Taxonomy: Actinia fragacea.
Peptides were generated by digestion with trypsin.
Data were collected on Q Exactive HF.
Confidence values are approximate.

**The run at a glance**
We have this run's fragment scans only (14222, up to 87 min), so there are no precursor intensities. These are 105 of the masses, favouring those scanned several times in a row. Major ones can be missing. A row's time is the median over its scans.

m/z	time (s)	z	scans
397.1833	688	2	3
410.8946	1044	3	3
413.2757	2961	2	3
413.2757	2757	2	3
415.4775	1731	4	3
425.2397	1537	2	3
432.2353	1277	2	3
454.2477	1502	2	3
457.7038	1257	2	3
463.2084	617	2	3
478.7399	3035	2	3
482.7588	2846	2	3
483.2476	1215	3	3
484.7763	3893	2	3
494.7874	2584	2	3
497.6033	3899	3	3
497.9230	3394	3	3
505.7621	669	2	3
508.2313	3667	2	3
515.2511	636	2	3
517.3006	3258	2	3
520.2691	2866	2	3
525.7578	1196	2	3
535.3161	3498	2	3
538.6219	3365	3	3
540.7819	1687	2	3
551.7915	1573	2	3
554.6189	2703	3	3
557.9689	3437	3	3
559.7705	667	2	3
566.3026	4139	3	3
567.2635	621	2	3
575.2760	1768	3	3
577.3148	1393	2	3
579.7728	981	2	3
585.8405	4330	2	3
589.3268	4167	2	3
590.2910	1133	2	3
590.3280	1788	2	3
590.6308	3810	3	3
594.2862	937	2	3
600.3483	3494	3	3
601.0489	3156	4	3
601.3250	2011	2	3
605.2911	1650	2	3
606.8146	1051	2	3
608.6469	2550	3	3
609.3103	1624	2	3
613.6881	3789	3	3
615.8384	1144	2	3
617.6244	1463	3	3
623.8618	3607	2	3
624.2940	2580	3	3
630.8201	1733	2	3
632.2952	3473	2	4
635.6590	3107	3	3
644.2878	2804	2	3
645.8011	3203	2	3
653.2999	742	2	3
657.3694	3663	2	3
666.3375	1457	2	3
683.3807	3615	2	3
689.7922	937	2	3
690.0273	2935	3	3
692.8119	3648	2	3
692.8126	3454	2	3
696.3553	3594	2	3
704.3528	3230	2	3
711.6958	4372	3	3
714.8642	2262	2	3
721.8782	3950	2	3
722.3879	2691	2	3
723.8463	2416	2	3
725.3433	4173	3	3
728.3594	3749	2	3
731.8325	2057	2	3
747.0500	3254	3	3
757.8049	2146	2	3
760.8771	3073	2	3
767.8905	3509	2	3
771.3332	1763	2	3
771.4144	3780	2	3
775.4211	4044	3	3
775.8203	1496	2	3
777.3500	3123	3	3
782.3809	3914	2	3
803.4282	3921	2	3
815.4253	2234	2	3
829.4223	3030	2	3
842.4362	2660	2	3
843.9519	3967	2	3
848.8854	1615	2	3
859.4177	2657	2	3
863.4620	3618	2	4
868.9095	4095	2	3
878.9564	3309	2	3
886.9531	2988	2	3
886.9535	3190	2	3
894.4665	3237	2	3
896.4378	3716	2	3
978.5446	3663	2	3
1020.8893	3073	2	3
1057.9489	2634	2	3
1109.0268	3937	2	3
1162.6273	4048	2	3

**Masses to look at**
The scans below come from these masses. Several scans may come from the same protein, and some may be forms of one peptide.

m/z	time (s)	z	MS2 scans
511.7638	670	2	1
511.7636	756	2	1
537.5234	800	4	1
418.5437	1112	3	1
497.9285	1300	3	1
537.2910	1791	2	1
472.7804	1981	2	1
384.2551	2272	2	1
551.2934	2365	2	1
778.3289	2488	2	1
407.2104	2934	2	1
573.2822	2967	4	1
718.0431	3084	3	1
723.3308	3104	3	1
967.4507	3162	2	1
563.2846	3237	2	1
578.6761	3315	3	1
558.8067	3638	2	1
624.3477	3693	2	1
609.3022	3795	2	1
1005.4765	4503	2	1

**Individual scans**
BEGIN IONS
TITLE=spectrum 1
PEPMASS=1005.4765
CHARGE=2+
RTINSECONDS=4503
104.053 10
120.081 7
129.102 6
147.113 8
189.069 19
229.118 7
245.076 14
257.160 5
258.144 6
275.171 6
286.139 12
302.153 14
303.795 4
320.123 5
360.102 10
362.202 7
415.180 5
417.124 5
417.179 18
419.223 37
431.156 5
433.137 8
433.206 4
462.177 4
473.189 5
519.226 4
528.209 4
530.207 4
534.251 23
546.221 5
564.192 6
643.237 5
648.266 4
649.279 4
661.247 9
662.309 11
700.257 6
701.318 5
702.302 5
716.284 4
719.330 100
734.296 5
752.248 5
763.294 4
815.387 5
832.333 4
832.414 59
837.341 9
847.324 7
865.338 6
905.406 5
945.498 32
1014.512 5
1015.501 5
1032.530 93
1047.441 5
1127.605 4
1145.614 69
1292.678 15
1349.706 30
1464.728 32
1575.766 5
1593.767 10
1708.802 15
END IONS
Identified fragments: 147.113 y1 +K, 275.171 y2 +Q, 362.202 y3 +S, 419.223 y4 +G, 534.251 y5 +D, 662.309 y6 +Q, 719.330 y7 +G, 832.414 y8 +L, 945.498 y9 +L, 1032.530 y10 +S, 1145.614 y11 +L, 1292.678 y12 +F, 1349.706 y13 +G, 1464.728 y14 +D, 1593.767 y15 +E, 1708.802 y16 +D, 189.069 b2 +MG, 302.153 b3 +I, 417.179 b4 +D, 546.221 b5 +E, 661.247 b6 +D, 865.338 b8 +GF, 129.102 y1-18, 257.160 y2-18, 258.144 y2-17, 701.318 y7-18, 702.302 y7-17, 815.387 y8-17, 1014.512 y10-18, 1015.501 y10-17, 1127.605 y11-18, 1575.766 y15-18, 528.209 b5-18, 643.237 b6-18, 700.257 b7-18, 847.324 b8-18, 1047.441 b10-18, 837.341 a8, 229.118 int ID, 245.076 int DE, 286.139 int GID, 320.123 int DGF, 360.102 int DED, 415.180 int GIDE, 417.124 int DEDG, 433.206 int DGFL, 473.189 int IDED, 104.053 Imm-M, 120.081 Imm-F
Interpretation: MGIDEDGFLSLLGQDGSQK (99%)
From: Eukaryotic translation initiation factor 5A (LOC116291404, A0A6P8HHL6, Actinia tenebrosa)

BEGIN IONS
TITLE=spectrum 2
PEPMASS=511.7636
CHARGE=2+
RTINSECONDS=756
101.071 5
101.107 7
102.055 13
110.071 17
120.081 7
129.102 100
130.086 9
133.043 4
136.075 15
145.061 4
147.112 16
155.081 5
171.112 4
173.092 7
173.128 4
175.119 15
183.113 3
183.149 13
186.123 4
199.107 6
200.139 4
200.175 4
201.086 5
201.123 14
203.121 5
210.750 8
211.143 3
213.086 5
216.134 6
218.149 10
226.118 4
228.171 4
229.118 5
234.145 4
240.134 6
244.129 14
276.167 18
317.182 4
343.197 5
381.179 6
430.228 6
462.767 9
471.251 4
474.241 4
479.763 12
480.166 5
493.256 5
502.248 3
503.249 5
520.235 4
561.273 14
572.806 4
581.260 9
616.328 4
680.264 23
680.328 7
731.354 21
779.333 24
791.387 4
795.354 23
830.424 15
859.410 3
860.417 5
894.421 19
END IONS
Identified fragments: 147.112 y1 +K, 234.145 y2 +S, 381.179 y3 +M[Oxidation], 581.260 y5 +AE, 680.328 y6 +V, 795.354 y7 +D, 894.421 y8 +V, 228.171 b2 +KV, 343.197 b3 +D, 129.102 y1-18, 130.086 y1-17, 216.134 y2-18, 317.182 y3-64, 616.328 y6-64, 731.354 y7-64, 830.424 y8-64, 211.143 b2-17, 101.107 a1, 200.175 a2, 479.763 prec-64(2+), 503.249 prec-17(2+), 102.055 Imm-E
Interpretation: KVDVAEM[Oxidation]SK (99%)
From: Glutamic acid-rich protein-like (LOC116308865, A0A6P8J654, Actinia tenebrosa)

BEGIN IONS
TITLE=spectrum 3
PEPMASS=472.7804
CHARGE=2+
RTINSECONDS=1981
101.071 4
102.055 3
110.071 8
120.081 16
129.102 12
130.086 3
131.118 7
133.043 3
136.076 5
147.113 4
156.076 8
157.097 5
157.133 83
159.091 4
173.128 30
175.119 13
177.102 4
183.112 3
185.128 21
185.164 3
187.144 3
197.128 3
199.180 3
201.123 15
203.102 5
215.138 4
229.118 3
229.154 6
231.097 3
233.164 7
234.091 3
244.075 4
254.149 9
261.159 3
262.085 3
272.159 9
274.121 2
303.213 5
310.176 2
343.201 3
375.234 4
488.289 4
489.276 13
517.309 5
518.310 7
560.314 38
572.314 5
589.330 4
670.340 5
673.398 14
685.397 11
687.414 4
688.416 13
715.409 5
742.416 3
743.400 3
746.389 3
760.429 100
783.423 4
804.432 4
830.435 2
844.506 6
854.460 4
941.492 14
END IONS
Identified fragments: 175.119 y1 +R, 375.234 y3 +SI, 489.276 y4 +N, 560.314 y5 +A, 673.398 y6 +L, 760.429 y7 +S, 185.128 b2 +AI, 272.159 b3 +S, 742.416 y7-18, 743.400 y7-17, 254.149 b3-18, 157.133 a2, 173.128 int IS-28, 183.112 int IS-18, 201.123 int IS
Interpretation: AISLANSIR (99%)
From: Adseverin-like (LOC116296709, A0A6P8I6H3, Actinia tenebrosa)

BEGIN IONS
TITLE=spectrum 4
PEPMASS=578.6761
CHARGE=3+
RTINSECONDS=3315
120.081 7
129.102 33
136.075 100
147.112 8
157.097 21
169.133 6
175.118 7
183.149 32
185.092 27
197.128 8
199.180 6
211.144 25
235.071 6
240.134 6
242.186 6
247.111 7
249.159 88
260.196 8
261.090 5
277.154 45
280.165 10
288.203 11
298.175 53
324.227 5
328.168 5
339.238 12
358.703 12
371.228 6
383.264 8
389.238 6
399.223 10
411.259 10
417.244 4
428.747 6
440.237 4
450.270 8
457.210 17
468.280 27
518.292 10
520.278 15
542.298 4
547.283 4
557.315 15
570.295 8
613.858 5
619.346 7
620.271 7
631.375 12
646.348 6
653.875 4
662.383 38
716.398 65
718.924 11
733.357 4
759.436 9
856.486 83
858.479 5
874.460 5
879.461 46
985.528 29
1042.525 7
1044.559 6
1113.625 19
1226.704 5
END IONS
Identified fragments: 175.118 y1 +R, 288.203 y2 +L, 417.244 y3 +E, 518.292 y4 +T, 631.375 y5 +L, 759.436 y6 +Q, 856.486 y7 +P, 428.747 y7(2+), 985.528 y8 +E, 1113.625 y9 +K, 557.315 y9(2+), 1226.704 y10 +L, 613.858 y10(2+), 662.383 y11(2+) +P, 718.924 y12(2+) +L, 185.092 b2 +SP, 298.175 b3 +L, 411.259 b4 +L, 653.875 y11-17(2+), 280.165 b3-18, 157.097 a2, 383.264 a4, 324.227 int PLL, 339.238 int PLK, 371.228 int LKE, 468.280 int PLKE
Interpretation: SPLLPLKEPQLTELR (99%)
From: 4-hydroxy-2-oxoglutarate aldolase, mitochondrial (LOC116307006, A0A6P8J0M2, Actinia tenebrosa)

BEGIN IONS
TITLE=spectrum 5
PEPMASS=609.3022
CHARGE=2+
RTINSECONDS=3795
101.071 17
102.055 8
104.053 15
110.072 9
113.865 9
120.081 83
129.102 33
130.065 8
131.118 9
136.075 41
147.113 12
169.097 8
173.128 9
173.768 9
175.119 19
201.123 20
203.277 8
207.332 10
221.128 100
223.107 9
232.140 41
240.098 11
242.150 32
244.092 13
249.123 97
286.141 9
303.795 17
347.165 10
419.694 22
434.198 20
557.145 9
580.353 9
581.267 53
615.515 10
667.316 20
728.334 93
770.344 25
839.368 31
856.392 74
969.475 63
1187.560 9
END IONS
Identified fragments: 175.119 y1 +R, 232.140 y2 +G, 347.165 y3 +D, 434.198 y4 +S, 581.267 y5 +F, 728.334 y6 +F, 856.392 y7 +Q, 969.475 y8 +I, 249.123 b2 +TF, 839.368 y7-17, 419.694 y7-18(2+), 221.128 a2, 242.150 int IQ, 101.071 Imm-Q, 120.081 Imm-F
Interpretation: TFIQFFSDGR (99%)
From: 2,3-bisphosphoglycerate-independent phosphoglycerate mutase (LOC116302246, A0A6P8IKM3, Actinia tenebrosa)

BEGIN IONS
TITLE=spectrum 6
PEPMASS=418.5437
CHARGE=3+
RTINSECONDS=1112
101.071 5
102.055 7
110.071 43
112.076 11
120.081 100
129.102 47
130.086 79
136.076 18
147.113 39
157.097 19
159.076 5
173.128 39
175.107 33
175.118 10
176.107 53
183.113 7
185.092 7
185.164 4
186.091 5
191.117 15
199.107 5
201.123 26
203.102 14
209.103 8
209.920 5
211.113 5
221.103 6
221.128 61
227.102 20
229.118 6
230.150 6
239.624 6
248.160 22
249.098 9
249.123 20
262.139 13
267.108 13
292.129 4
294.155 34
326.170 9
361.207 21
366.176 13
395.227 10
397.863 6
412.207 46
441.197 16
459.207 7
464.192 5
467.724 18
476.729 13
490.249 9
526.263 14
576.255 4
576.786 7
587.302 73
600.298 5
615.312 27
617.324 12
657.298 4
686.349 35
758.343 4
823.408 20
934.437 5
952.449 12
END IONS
Identified fragments: 147.113 y1 +K, 248.160 y2 +T, 395.227 y3 +F, 615.312 y5 +GY, 686.349 y6 +A, 823.408 y7 +H, 412.207 y7(2+), 952.449 y8 +E, 476.729 y8(2+), 526.263 y9(2+) +V, 576.786 y10(2+) +T, 203.102 b2 +TT, 129.102 y1-18, 130.086 y1-17, 230.150 y2-18, 934.437 y8-18, 467.724 y8-18(2+), 185.092 b2-18, 175.107 a2, 173.128 int TV-28, 183.113 int TV-18, 201.123 int TV, 209.103 int HA, 221.128 int FT-28, 229.118 int VE, 249.098 int EH-18, 249.123 int FT, 267.108 int EH, 292.129 int AGY, 366.176 int VEH, 102.055 Imm-E, 110.071 Imm-H, 120.081 Imm-F, 136.076 Imm-Y
Interpretation: TTVEHAGYFTK (99%)
From: Uncharacterized protein LOC116298266 (LOC116298266, A0A6P8I4W3, Actinia tenebrosa)

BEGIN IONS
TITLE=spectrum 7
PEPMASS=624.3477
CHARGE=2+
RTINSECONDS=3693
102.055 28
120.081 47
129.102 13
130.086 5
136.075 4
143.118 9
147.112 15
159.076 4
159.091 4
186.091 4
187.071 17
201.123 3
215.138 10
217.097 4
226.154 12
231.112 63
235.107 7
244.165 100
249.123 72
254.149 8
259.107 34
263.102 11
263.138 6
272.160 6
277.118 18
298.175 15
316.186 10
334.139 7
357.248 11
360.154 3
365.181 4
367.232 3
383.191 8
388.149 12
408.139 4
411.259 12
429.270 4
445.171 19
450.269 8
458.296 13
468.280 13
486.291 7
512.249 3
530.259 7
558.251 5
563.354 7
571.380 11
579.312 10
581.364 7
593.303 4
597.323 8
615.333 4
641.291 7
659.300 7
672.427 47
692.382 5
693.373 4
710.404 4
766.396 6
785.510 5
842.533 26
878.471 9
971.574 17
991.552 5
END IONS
Identified fragments: no assignments
Interpretation: no reliable match

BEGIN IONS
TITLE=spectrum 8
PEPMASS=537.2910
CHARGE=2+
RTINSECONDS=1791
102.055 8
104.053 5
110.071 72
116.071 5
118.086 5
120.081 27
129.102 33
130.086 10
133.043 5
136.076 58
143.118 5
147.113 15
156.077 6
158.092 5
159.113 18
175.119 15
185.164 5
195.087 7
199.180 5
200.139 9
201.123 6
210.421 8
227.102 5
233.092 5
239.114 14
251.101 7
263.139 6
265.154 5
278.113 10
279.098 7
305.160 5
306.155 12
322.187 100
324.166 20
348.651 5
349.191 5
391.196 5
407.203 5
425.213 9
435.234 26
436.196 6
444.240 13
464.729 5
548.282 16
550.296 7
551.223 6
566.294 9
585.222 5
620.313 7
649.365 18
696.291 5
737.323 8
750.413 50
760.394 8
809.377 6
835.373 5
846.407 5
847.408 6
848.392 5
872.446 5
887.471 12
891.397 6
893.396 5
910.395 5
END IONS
Identified fragments: 175.119 y1 +R, 322.187 y2 +F, 550.296 y4 +ID, 649.365 y5 +V, 750.413 y6 +T, 887.471 y7 +H, 444.240 y7(2+), 324.166 b3 +SVH, 425.213 b4 +T, 158.092 y1-17, 305.160 y2-17, 435.234 y7-18(2+), 306.155 b3-18, 407.203 b4-18, 159.113 a2, 201.123 int TV, 239.114 int HT, 110.071 Imm-H, 120.081 Imm-F
Interpretation: SVHTVIDFR (99%)
From: Adseverin-like (LOC116296709, A0A6P8I6H3, Actinia tenebrosa)

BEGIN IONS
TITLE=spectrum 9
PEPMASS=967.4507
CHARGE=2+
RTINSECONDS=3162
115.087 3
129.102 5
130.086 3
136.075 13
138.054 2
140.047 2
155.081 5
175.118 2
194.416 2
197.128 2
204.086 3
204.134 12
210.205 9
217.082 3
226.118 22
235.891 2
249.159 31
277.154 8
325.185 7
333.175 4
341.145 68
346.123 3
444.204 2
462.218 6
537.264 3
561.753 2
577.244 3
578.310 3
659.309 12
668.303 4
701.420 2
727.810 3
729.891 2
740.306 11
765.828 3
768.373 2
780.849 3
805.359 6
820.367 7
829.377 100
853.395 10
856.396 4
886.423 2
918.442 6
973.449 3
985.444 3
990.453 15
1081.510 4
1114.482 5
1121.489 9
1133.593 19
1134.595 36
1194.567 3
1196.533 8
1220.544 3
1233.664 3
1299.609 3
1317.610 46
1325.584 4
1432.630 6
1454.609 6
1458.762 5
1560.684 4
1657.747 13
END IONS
Identified fragments: 204.134 y2 +GK, 333.175 y3 +E, 462.218 y4 +E, 577.244 y5 +D, 740.306 y6 +Y, 853.395 y7 +L, 990.453 y8 +H, 1121.489 y9 +M, 1317.610 y11 +PV, 659.309 y11(2+), 1432.630 y12 +D, 1560.684 y14 +GA, 780.849 y14(2+), 1657.747 y15 +P, 829.377 y15(2+), 277.154 b2 +YI, 1081.510 b10, 129.102 y1-18, 130.086 y1-17, 444.204 y4-18, 1299.609 y11-18, 820.367 y15-18(2+), 249.159 a2, 155.081 int PG, 197.128 int PV, 226.118 int PGA, 341.145 int PGAD, 537.264 int PGADPV, 578.310 int PVMHL, 136.075 Imm-Y
Interpretation: YIPGADPVMHLYDEEGK (99%)
From: Glutamic acid-rich protein-like (LOC116308865, A0A6P8J654, Actinia tenebrosa)

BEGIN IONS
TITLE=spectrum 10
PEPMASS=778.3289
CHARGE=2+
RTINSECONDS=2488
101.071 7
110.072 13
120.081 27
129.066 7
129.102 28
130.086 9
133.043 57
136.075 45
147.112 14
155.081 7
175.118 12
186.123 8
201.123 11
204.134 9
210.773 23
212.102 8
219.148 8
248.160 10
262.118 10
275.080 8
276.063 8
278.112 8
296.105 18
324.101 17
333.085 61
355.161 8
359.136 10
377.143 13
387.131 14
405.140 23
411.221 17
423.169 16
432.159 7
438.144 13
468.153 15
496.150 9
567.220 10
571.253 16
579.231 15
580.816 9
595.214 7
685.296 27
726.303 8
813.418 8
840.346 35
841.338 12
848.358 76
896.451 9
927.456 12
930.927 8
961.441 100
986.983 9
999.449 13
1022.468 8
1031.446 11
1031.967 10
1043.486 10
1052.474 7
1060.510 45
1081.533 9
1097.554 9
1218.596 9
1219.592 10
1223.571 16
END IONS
Identified fragments: 147.112 y1 +K, 248.160 y2 +T, 411.221 y3 +Y, 571.253 y4 +C[Carbamidomethyl], 685.296 y5 +N, 848.358 y6 +Y, 961.441 y7 +I, 1060.510 y8 +V, 1223.571 y9 +Y, 333.085 b3 +GDC[Carbamidomethyl], 496.150 b4 +Y, 595.214 b5 +V, 129.102 y1-18, 130.086 y1-17, 1043.486 y8-17, 468.153 a4, 567.220 a5, 275.080 int NC[Carbamidomethyl], 276.063 int DC[Carbamidomethyl], 278.112 int YN, 296.105 int C[Carbamidomethyl]Y-28, 324.101 int C[Carbamidomethyl]Y, 423.169 int C[Carbamidomethyl]YV, 438.144 int YNC[Carbamidomethyl], 133.043 Imm-C(cam), 136.075 Imm-Y
Interpretation: GDC[Carbamidomethyl]YVIYNC[Carbamidomethyl]YTK (99%)
From: Adseverin-like (LOC116296709, A0A6P8I6H3, Actinia tenebrosa)

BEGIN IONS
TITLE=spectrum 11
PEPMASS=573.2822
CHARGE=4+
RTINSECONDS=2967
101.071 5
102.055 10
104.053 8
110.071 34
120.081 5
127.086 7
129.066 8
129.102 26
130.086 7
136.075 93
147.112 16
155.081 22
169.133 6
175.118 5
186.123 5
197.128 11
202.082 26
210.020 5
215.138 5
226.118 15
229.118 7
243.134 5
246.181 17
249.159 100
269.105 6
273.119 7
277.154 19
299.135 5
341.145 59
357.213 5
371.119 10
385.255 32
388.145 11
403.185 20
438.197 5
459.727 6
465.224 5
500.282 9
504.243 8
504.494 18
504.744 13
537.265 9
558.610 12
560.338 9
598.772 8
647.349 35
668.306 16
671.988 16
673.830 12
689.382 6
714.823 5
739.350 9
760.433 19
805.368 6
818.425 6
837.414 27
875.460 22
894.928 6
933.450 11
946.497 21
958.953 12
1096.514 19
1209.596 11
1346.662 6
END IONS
Compared with scan 9, this peptide measures about 356.21 Da heavier. Recurring here: scan 9's b2. Moved by the same mass: scan 9's y2 to 560.338 (y5 here), y3 to 689.382 (y6 here), y4 to 818.425 (y7 here), y5 to 933.450 (y8 here), y6 to 1096.514 (y9 here).
Identified fragments: 147.112 y1 +K, 246.181 y2 +V, 560.338 y5 +GKE, 689.382 y6 +E, 818.425 y7 +E, 933.450 y8 +D, 1096.514 y9 +Y, 1209.596 y10 +L, 1346.662 y11 +H, 673.830 y11(2+), 739.350 y12(2+) +M, 837.414 y14(2+) +PV, 558.610 y14(3+), 894.928 y15(2+) +D, 958.953 y17(2+) +GA, 671.988 y18(3+) +P, 504.243 y18(4+), 277.154 b2 +YI, 129.102 y1-18, 130.086 y1-17, 357.213 y3-18, 249.159 a2, 101.071 int GA-28, 127.086 int PG-28, 129.066 int GA, 155.081 int PG, 169.133 int PV-28, 186.123 int GK, 197.128 int PV, 226.118 int PGA, 229.118 int EV, 269.105 int MH, 341.145 int PGAD, 438.197 int PGADP, 465.224 int PVMH, 537.265 int PGADPV, 102.055 Imm-E, 104.053 Imm-M, 110.071 Imm-H, 136.075 Imm-Y, 504.494 y18(4+)+i, 504.744 y18(4+)+2i
Interpretation: YIPGADPVMHLYDEEGKEVK (99%)
From: Glutamic acid-rich protein-like (LOC116308865, A0A6P8J654, Actinia tenebrosa)

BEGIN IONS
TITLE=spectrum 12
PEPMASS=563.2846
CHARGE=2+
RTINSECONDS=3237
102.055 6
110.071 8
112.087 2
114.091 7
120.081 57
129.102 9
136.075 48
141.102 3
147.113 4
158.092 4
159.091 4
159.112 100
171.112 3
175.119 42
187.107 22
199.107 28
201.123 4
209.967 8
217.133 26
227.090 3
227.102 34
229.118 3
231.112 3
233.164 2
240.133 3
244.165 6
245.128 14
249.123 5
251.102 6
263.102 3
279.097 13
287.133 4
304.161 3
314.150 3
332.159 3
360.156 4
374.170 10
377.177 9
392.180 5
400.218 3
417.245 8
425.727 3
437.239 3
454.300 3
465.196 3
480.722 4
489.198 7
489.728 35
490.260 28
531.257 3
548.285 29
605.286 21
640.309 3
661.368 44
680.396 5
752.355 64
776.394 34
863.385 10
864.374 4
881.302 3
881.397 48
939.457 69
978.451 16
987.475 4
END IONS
Identified fragments: 175.119 y1 +R, 304.161 y2 +E, 417.245 y3 +L, 548.285 y4 +M, 661.368 y5 +I, 776.394 y6 +D, 939.457 y7 +Y, 187.107 b2 +SV, 465.196 b4 +YD, 158.092 y1-17, 287.133 y2-17, 400.218 y3-17, 531.257 y4-17, 332.159 b3-18, 159.112 a2, 201.123 int DI-28, 229.118 int DI, 251.102 int YD-28, 279.097 int YD, 360.156 int DIM, 392.180 int YDI, 102.055 Imm-E, 112.087 Imm-R-17, 136.075 Imm-Y
Interpretation: SVYDIMLER (99%)
From: glutamate carboxypeptidase II (LOC116287417, A0A6P8HBS9, Actinia tenebrosa)

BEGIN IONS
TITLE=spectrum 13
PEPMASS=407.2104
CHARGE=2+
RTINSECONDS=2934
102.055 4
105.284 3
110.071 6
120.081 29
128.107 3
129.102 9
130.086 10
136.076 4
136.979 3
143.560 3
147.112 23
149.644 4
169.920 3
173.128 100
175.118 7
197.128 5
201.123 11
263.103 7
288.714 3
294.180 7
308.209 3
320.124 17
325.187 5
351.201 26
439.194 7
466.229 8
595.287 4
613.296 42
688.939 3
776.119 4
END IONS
Identified fragments: 147.112 y1 +K, 294.180 y2 +F, 351.201 y3 +G, 466.229 y4 +D, 613.296 y5 +F, 201.123 b2 +SI, 129.102 y1-18, 130.086 y1-17, 595.287 y5-18, 173.128 a2, 263.103 int FD, 320.124 int FDG, 120.081 Imm-F
Interpretation: SIFDGFK (99%)
From: 4-hydroxy-2-oxoglutarate aldolase, mitochondrial (LOC116307006, A0A6P8J0M2, Actinia tenebrosa)

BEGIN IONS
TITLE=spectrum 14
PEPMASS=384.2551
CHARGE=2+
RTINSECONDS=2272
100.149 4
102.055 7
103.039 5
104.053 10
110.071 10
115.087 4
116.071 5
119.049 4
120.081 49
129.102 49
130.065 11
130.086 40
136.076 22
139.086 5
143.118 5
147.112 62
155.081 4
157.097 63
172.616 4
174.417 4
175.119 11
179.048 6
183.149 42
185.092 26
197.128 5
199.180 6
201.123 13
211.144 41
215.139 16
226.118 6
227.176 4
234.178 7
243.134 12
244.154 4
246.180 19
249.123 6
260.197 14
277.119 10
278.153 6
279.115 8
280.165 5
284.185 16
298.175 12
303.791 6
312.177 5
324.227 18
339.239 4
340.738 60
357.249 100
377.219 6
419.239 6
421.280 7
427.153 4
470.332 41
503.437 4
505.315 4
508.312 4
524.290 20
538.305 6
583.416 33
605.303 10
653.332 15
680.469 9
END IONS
Compared with scan 4, the neutral mass is about 966.51 Da lighter. Recurring here: scan 4's b2 and b3. Shifted by that mass: scan 4's y9 to 147.112 (y1 here), y10 to 260.197 (y2 here).
Identified fragments: 147.112 y1 +K, 260.197 y2 +L, 357.249 y3 +P, 470.332 y4 +L, 583.416 y5 +L, 680.469 y6 +P, 340.738 y6(2+), 185.092 b2 +SP, 298.175 b3 +L, 508.312 b5 +LP, 129.102 y1-18, 130.086 y1-17, 339.239 y3-18, 280.165 b3-18, 157.097 a2, 183.149 int PL-28, 199.180 int LL-28, 211.144 int PL, 227.176 int LL, 324.227 int PLL, 421.280 int PLLP
Interpretation: SPLLPLK (95%)
From: 4-hydroxy-2-oxoglutarate aldolase, mitochondrial (LOC116307006, A0A6P8J0M2, Actinia tenebrosa)

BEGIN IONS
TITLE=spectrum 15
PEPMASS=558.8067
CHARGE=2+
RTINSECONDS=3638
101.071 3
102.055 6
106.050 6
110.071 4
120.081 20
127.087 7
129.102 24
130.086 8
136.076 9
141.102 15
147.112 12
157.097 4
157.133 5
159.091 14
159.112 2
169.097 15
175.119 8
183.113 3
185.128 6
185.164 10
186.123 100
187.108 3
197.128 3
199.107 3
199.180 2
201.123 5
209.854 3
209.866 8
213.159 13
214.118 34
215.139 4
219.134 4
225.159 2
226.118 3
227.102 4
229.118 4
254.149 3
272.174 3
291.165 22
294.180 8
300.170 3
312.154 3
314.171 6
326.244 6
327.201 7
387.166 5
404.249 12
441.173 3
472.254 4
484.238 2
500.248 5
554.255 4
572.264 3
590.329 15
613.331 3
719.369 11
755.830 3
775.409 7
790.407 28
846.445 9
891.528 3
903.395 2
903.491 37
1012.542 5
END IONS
Identified fragments: 147.112 y1 +K, 291.165 y3 +GS, 404.249 y4 +L, 590.329 y5 +W, 719.369 y6 +E, 790.407 y7 +A, 903.491 y8 +L, 214.118 b2 +NV, 327.201 b3 +L, 129.102 y1-18, 130.086 y1-17, 186.123 a2, 157.133 int LA-28, 185.128 int LA, 185.164 int VL-28, 213.159 int VL, 272.174 int WL-28, 300.170 int WL, 314.171 int LAE, 387.166 int AEW, 500.248 int LAEW, 102.055 Imm-E, 159.091 Imm-W
Interpretation: NVLAEWLGSK (99%)
From: 2,3-bisphosphoglycerate-independent phosphoglycerate mutase (LOC116302246, A0A6P8IKM3, Actinia tenebrosa)

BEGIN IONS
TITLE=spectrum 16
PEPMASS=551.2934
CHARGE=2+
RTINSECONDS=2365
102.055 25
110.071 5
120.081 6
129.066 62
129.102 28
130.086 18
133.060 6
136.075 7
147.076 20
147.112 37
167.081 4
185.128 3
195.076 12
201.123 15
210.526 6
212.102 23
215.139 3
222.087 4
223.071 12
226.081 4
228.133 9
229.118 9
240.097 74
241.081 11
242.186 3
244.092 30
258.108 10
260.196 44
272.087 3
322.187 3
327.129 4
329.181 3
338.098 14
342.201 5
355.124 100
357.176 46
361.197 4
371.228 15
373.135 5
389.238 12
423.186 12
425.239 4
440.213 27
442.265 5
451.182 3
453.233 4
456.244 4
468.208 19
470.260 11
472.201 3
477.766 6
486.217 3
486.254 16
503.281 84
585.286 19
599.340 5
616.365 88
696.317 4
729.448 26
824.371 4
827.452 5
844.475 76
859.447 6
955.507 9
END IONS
Identified fragments: 147.112 y1 +K, 260.196 y2 +I, 389.238 y3 +E, 503.281 y4 +N, 616.365 y5 +I, 729.448 y6 +L, 844.475 y7 +D, 258.108 b2 +EQ, 373.135 b3 +D, 486.217 b4 +L, 129.102 y1-18, 130.086 y1-17, 242.186 y2-18, 371.228 y3-18, 486.254 y4-17, 599.340 y5-17, 827.452 y7-17, 955.507 y8-17, 477.766 y8-18(2+), 240.097 b2-18, 241.081 b2-17, 355.124 b3-18, 468.208 b4-18, 696.317 b6-17, 824.371 b7-18, 102.055 a1, 201.123 int DL-28, 228.133 int IN, 229.118 int DL, 244.092 int QD, 342.201 int DLI, 357.176 int QDL, 456.244 int DLIN, 470.260 int QDLI
Interpretation: EQDLINEIK (99%)
From: Eukaryotic translation initiation factor 5A (LOC116291404, A0A6P8HHL6, Actinia tenebrosa)

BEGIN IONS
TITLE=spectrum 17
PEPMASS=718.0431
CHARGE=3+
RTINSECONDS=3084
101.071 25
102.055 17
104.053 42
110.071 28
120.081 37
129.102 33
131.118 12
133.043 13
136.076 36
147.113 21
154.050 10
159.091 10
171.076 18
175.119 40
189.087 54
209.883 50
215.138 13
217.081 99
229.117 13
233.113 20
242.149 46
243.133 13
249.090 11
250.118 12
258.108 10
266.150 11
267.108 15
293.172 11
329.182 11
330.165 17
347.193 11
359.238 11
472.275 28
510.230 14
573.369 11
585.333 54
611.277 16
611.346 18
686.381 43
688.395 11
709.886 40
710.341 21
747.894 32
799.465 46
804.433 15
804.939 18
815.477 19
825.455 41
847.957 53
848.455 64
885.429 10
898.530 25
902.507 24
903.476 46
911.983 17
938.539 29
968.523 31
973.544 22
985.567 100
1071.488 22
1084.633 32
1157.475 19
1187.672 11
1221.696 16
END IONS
Identified fragments: 175.119 y1 +R, 359.238 y3 +AI, 585.333 y5 +PE, 293.172 y5(2+), 686.381 y6 +T, 799.465 y7 +I, 898.530 y8 +V, 985.567 y9 +S, 1084.633 y10 +V, 1221.696 y11 +H, 611.346 y11(2+), 747.894 y14(2+) +SGE, 804.433 y15(2+) +L, 847.957 y16(2+) +S, 911.983 y17(2+) +Q, 968.523 y18(2+) +L, 217.081 b2 +SE, 330.165 b3 +L, 903.476 y17-17(2+), 189.087 a2, 215.138 int IT, 242.149 int LQ, 243.133 int EL, 267.108 int EH, 329.182 int LQS, 101.071 Imm-Q, 102.055 Imm-E, 110.071 Imm-H, 804.939 y15(2+)+i, 848.455 y16(2+)+i
Interpretation: SELQSLSGEHVSVITPEAIR (99%)
From: Uncharacterized protein LOC116305230 (LOC116305230, A0A6P8IUI6, Actinia tenebrosa)

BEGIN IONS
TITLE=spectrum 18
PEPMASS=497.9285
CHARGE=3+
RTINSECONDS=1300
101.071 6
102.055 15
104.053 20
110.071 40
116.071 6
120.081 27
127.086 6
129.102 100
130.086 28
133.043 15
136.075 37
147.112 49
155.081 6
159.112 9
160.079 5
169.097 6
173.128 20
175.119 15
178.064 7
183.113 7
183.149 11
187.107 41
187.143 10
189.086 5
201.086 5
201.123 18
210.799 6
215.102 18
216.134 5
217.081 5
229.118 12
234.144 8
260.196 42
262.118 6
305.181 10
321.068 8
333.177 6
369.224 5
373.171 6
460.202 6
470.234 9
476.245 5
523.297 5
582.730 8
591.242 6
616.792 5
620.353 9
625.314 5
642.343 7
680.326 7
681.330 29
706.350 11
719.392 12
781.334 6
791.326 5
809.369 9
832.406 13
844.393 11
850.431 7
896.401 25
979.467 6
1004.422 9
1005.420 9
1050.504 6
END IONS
Compared with scan 2, this peptide measures about 469.25 Da heavier. The peaks in common include scan 2's y1. Moved by the same mass: scan 2's y3 to 850.431 (y7 here), y5 to 1050.504 (y9 here).
Identified fragments: 147.112 y1 +K, 260.196 y2 +I, 719.392 y6, 850.431 y7 +M, 979.467 y8 +E, 1050.504 y9 +A, 642.343 b6, 616.792 b11(2+), 129.102 y1-18, 130.086 y1-17, 625.314 b6-17, 373.171 int KED, 460.202 int SKED, 102.055 Imm-E, 104.053 Imm-M
Interpretation: KVDVAEMSKEDIK (99%)
From: Glutamic acid-rich protein-like (LOC116308865, A0A6P8J654, Actinia tenebrosa)

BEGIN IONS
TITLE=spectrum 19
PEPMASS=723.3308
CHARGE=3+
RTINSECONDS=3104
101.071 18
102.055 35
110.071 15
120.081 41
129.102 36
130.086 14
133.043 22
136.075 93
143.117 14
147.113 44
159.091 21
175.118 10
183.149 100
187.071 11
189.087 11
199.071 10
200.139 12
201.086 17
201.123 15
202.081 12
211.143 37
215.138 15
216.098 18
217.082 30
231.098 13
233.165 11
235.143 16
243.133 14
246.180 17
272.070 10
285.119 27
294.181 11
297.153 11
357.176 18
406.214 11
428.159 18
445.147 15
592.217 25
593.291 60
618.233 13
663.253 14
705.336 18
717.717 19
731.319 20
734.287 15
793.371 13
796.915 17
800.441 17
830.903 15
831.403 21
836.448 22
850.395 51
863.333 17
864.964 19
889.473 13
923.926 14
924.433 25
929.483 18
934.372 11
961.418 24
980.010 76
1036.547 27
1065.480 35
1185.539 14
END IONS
Identified fragments: 147.113 y1 +K, 294.181 y2 +F, 593.291 y5 +PDS, 297.153 y5(2+), 793.371 y7 +AE, 850.395 y8 +G, 1065.480 y10 +SQ, 217.082 b2 +TD, 618.233 b6, 731.319 b7 +I, 129.102 y1-18, 130.086 y1-17, 961.418 y9-17, 199.071 b2-18, 189.087 a2, 101.071 Imm-Q, 102.055 Imm-E, 120.081 Imm-F, 133.043 Imm-C(cam)
Interpretation: TDTDANIC[Carbamidomethyl]VISQGAEPDSFK (90%)
From: Adseverin-like (LOC116296709, A0A6P8I6H3, Actinia tenebrosa)

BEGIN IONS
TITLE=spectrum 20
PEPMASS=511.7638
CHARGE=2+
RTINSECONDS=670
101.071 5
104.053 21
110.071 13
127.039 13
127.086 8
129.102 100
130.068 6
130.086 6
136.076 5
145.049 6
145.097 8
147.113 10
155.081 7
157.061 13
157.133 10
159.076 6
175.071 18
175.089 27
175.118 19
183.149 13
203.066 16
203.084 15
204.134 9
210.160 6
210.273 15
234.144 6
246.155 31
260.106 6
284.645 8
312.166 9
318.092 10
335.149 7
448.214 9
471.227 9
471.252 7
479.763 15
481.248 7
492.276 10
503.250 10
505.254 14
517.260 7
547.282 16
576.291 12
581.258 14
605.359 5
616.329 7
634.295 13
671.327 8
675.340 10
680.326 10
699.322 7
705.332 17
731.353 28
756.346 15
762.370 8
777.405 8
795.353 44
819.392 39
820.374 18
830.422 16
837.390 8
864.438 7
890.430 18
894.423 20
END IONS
The same precursor as scan 2. Recurring here: that scan's y1, y2, y5, y6, y7 and y8.
Identified fragments: 147.113 y1 +K, 234.144 y2 +S, 581.258 y5 +AEM[Oxidation], 680.326 y6 +V, 795.353 y7 +D, 894.423 y8 +V, 129.102 y1-18, 130.086 y1-17, 517.260 y5-64, 616.329 y6-64, 731.353 y7-64, 830.422 y8-64, 210.160 b2-18, 479.763 prec-64(2+), 503.250 prec-17(2+), 104.053 Imm-M
Interpretation: KVDVAEM[Oxidation]SK (99%)
From: Glutamic acid-rich protein-like (LOC116308865, A0A6P8J654, Actinia tenebrosa)
Probable co-eluting peptide: MAGSQVSDAR (2+), giving 175.118 y1, 203.084 b2, 246.155 y2, 260.106 b3, 448.214 y4, 547.282 y5, 675.340 y6, 762.370 y7, 819.392 y8, 890.430 y9

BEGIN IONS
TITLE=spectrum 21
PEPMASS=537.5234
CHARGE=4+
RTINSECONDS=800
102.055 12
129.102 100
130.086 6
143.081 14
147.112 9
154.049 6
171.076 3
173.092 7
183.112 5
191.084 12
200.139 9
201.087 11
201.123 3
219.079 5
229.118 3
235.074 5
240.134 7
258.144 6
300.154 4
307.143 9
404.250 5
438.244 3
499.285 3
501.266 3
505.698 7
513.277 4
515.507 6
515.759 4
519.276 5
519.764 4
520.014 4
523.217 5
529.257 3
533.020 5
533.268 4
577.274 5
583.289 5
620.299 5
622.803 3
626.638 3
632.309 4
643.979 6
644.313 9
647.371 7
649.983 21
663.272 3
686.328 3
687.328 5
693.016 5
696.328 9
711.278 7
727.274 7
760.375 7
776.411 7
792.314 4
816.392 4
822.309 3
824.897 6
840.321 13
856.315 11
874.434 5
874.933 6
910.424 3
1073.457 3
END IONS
Identified fragments: no assignments
Interpretation: no reliable match

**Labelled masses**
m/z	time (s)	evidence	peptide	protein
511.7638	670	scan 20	KVDVAEM[Oxidation]SK	Glutamic acid-rich protein-like (A0A6P8J654)
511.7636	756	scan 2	KVDVAEM[Oxidation]SK	Glutamic acid-rich protein-like (A0A6P8J654)
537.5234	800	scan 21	unassigned	-
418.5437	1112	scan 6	TTVEHAGYFTK	Uncharacterized protein LOC116298266 (A0A6P8I4W3)
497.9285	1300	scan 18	KVDVAEMSKEDIK	Glutamic acid-rich protein-like (A0A6P8J654)
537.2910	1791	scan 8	SVHTVIDFR	Adseverin-like (A0A6P8I6H3)
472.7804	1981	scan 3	AISLANSIR	Adseverin-like (A0A6P8I6H3)
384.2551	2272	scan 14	SPLLPLK	4-hydroxy-2-oxoglutarate aldolase, mitochondrial (A0A6P8J0M2)
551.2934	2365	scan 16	EQDLINEIK	Eukaryotic translation initiation factor 5A (A0A6P8HHL6)
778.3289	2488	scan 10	GDC[Carbamidomethyl]YVIYNC[Carbamidomethyl]YTK	Adseverin-like (A0A6P8I6H3)
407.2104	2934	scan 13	SIFDGFK	4-hydroxy-2-oxoglutarate aldolase, mitochondrial (A0A6P8J0M2)
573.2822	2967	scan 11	YIPGADPVMHLYDEEGKEVK	Glutamic acid-rich protein-like (A0A6P8J654)
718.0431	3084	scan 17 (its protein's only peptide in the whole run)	SELQSLSGEHVSVITPEAIR	Uncharacterized protein LOC116305230 (A0A6P8IUI6) (rests on one peptide)
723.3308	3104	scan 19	TDTDANIC[Carbamidomethyl]VISQGAEPDSFK	Adseverin-like (A0A6P8I6H3)
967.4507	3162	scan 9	YIPGADPVMHLYDEEGK	Glutamic acid-rich protein-like (A0A6P8J654)
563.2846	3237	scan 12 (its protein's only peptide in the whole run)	SVYDIMLER	glutamate carboxypeptidase II (A0A6P8HBS9) (rests on one peptide)
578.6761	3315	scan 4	SPLLPLKEPQLTELR	4-hydroxy-2-oxoglutarate aldolase, mitochondrial (A0A6P8J0M2)
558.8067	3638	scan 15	NVLAEWLGSK	2,3-bisphosphoglycerate-independent phosphoglycerate mutase (A0A6P8IKM3)
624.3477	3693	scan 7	unassigned	-
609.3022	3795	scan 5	TFIQFFSDGR	2,3-bisphosphoglycerate-independent phosphoglycerate mutase (A0A6P8IKM3)
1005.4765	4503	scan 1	MGIDEDGFLSLLGQDGSQK	Eukaryotic translation initiation factor 5A (A0A6P8HHL6)

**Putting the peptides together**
- Scans 1 and 16: 2 peptides of Eukaryotic translation initiation factor 5A (LOC116291404, A0A6P8HHL6, Actinia tenebrosa). These scans cover residues 90-108 and 115-123 of its 154 residues.
- Scans 2, 9, 11, 18 and 20: 4 peptides of Glutamic acid-rich protein-like (LOC116308865, A0A6P8J654, Actinia tenebrosa). These scans cover residues 56-88 of its 157 residues.
- Scans 3, 8, 10 and 19: 4 peptides of Adseverin-like (LOC116296709, A0A6P8I6H3, Actinia tenebrosa). These scans cover residues 45-56, 197-205, 385-393 and 716-735 of its 836 residues.
- Scans 4, 13 and 14: 3 peptides of 4-hydroxy-2-oxoglutarate aldolase, mitochondrial (LOC116307006, A0A6P8J0M2, Actinia tenebrosa). These scans cover residues 335-349 and 353-359 of its 359 residues.
- Scans 5 and 15: 2 peptides of 2,3-bisphosphoglycerate-independent phosphoglycerate mutase (LOC116302246, A0A6P8IKM3, Actinia tenebrosa). These scans cover residues 148-157 and 317-326 of its 515 residues.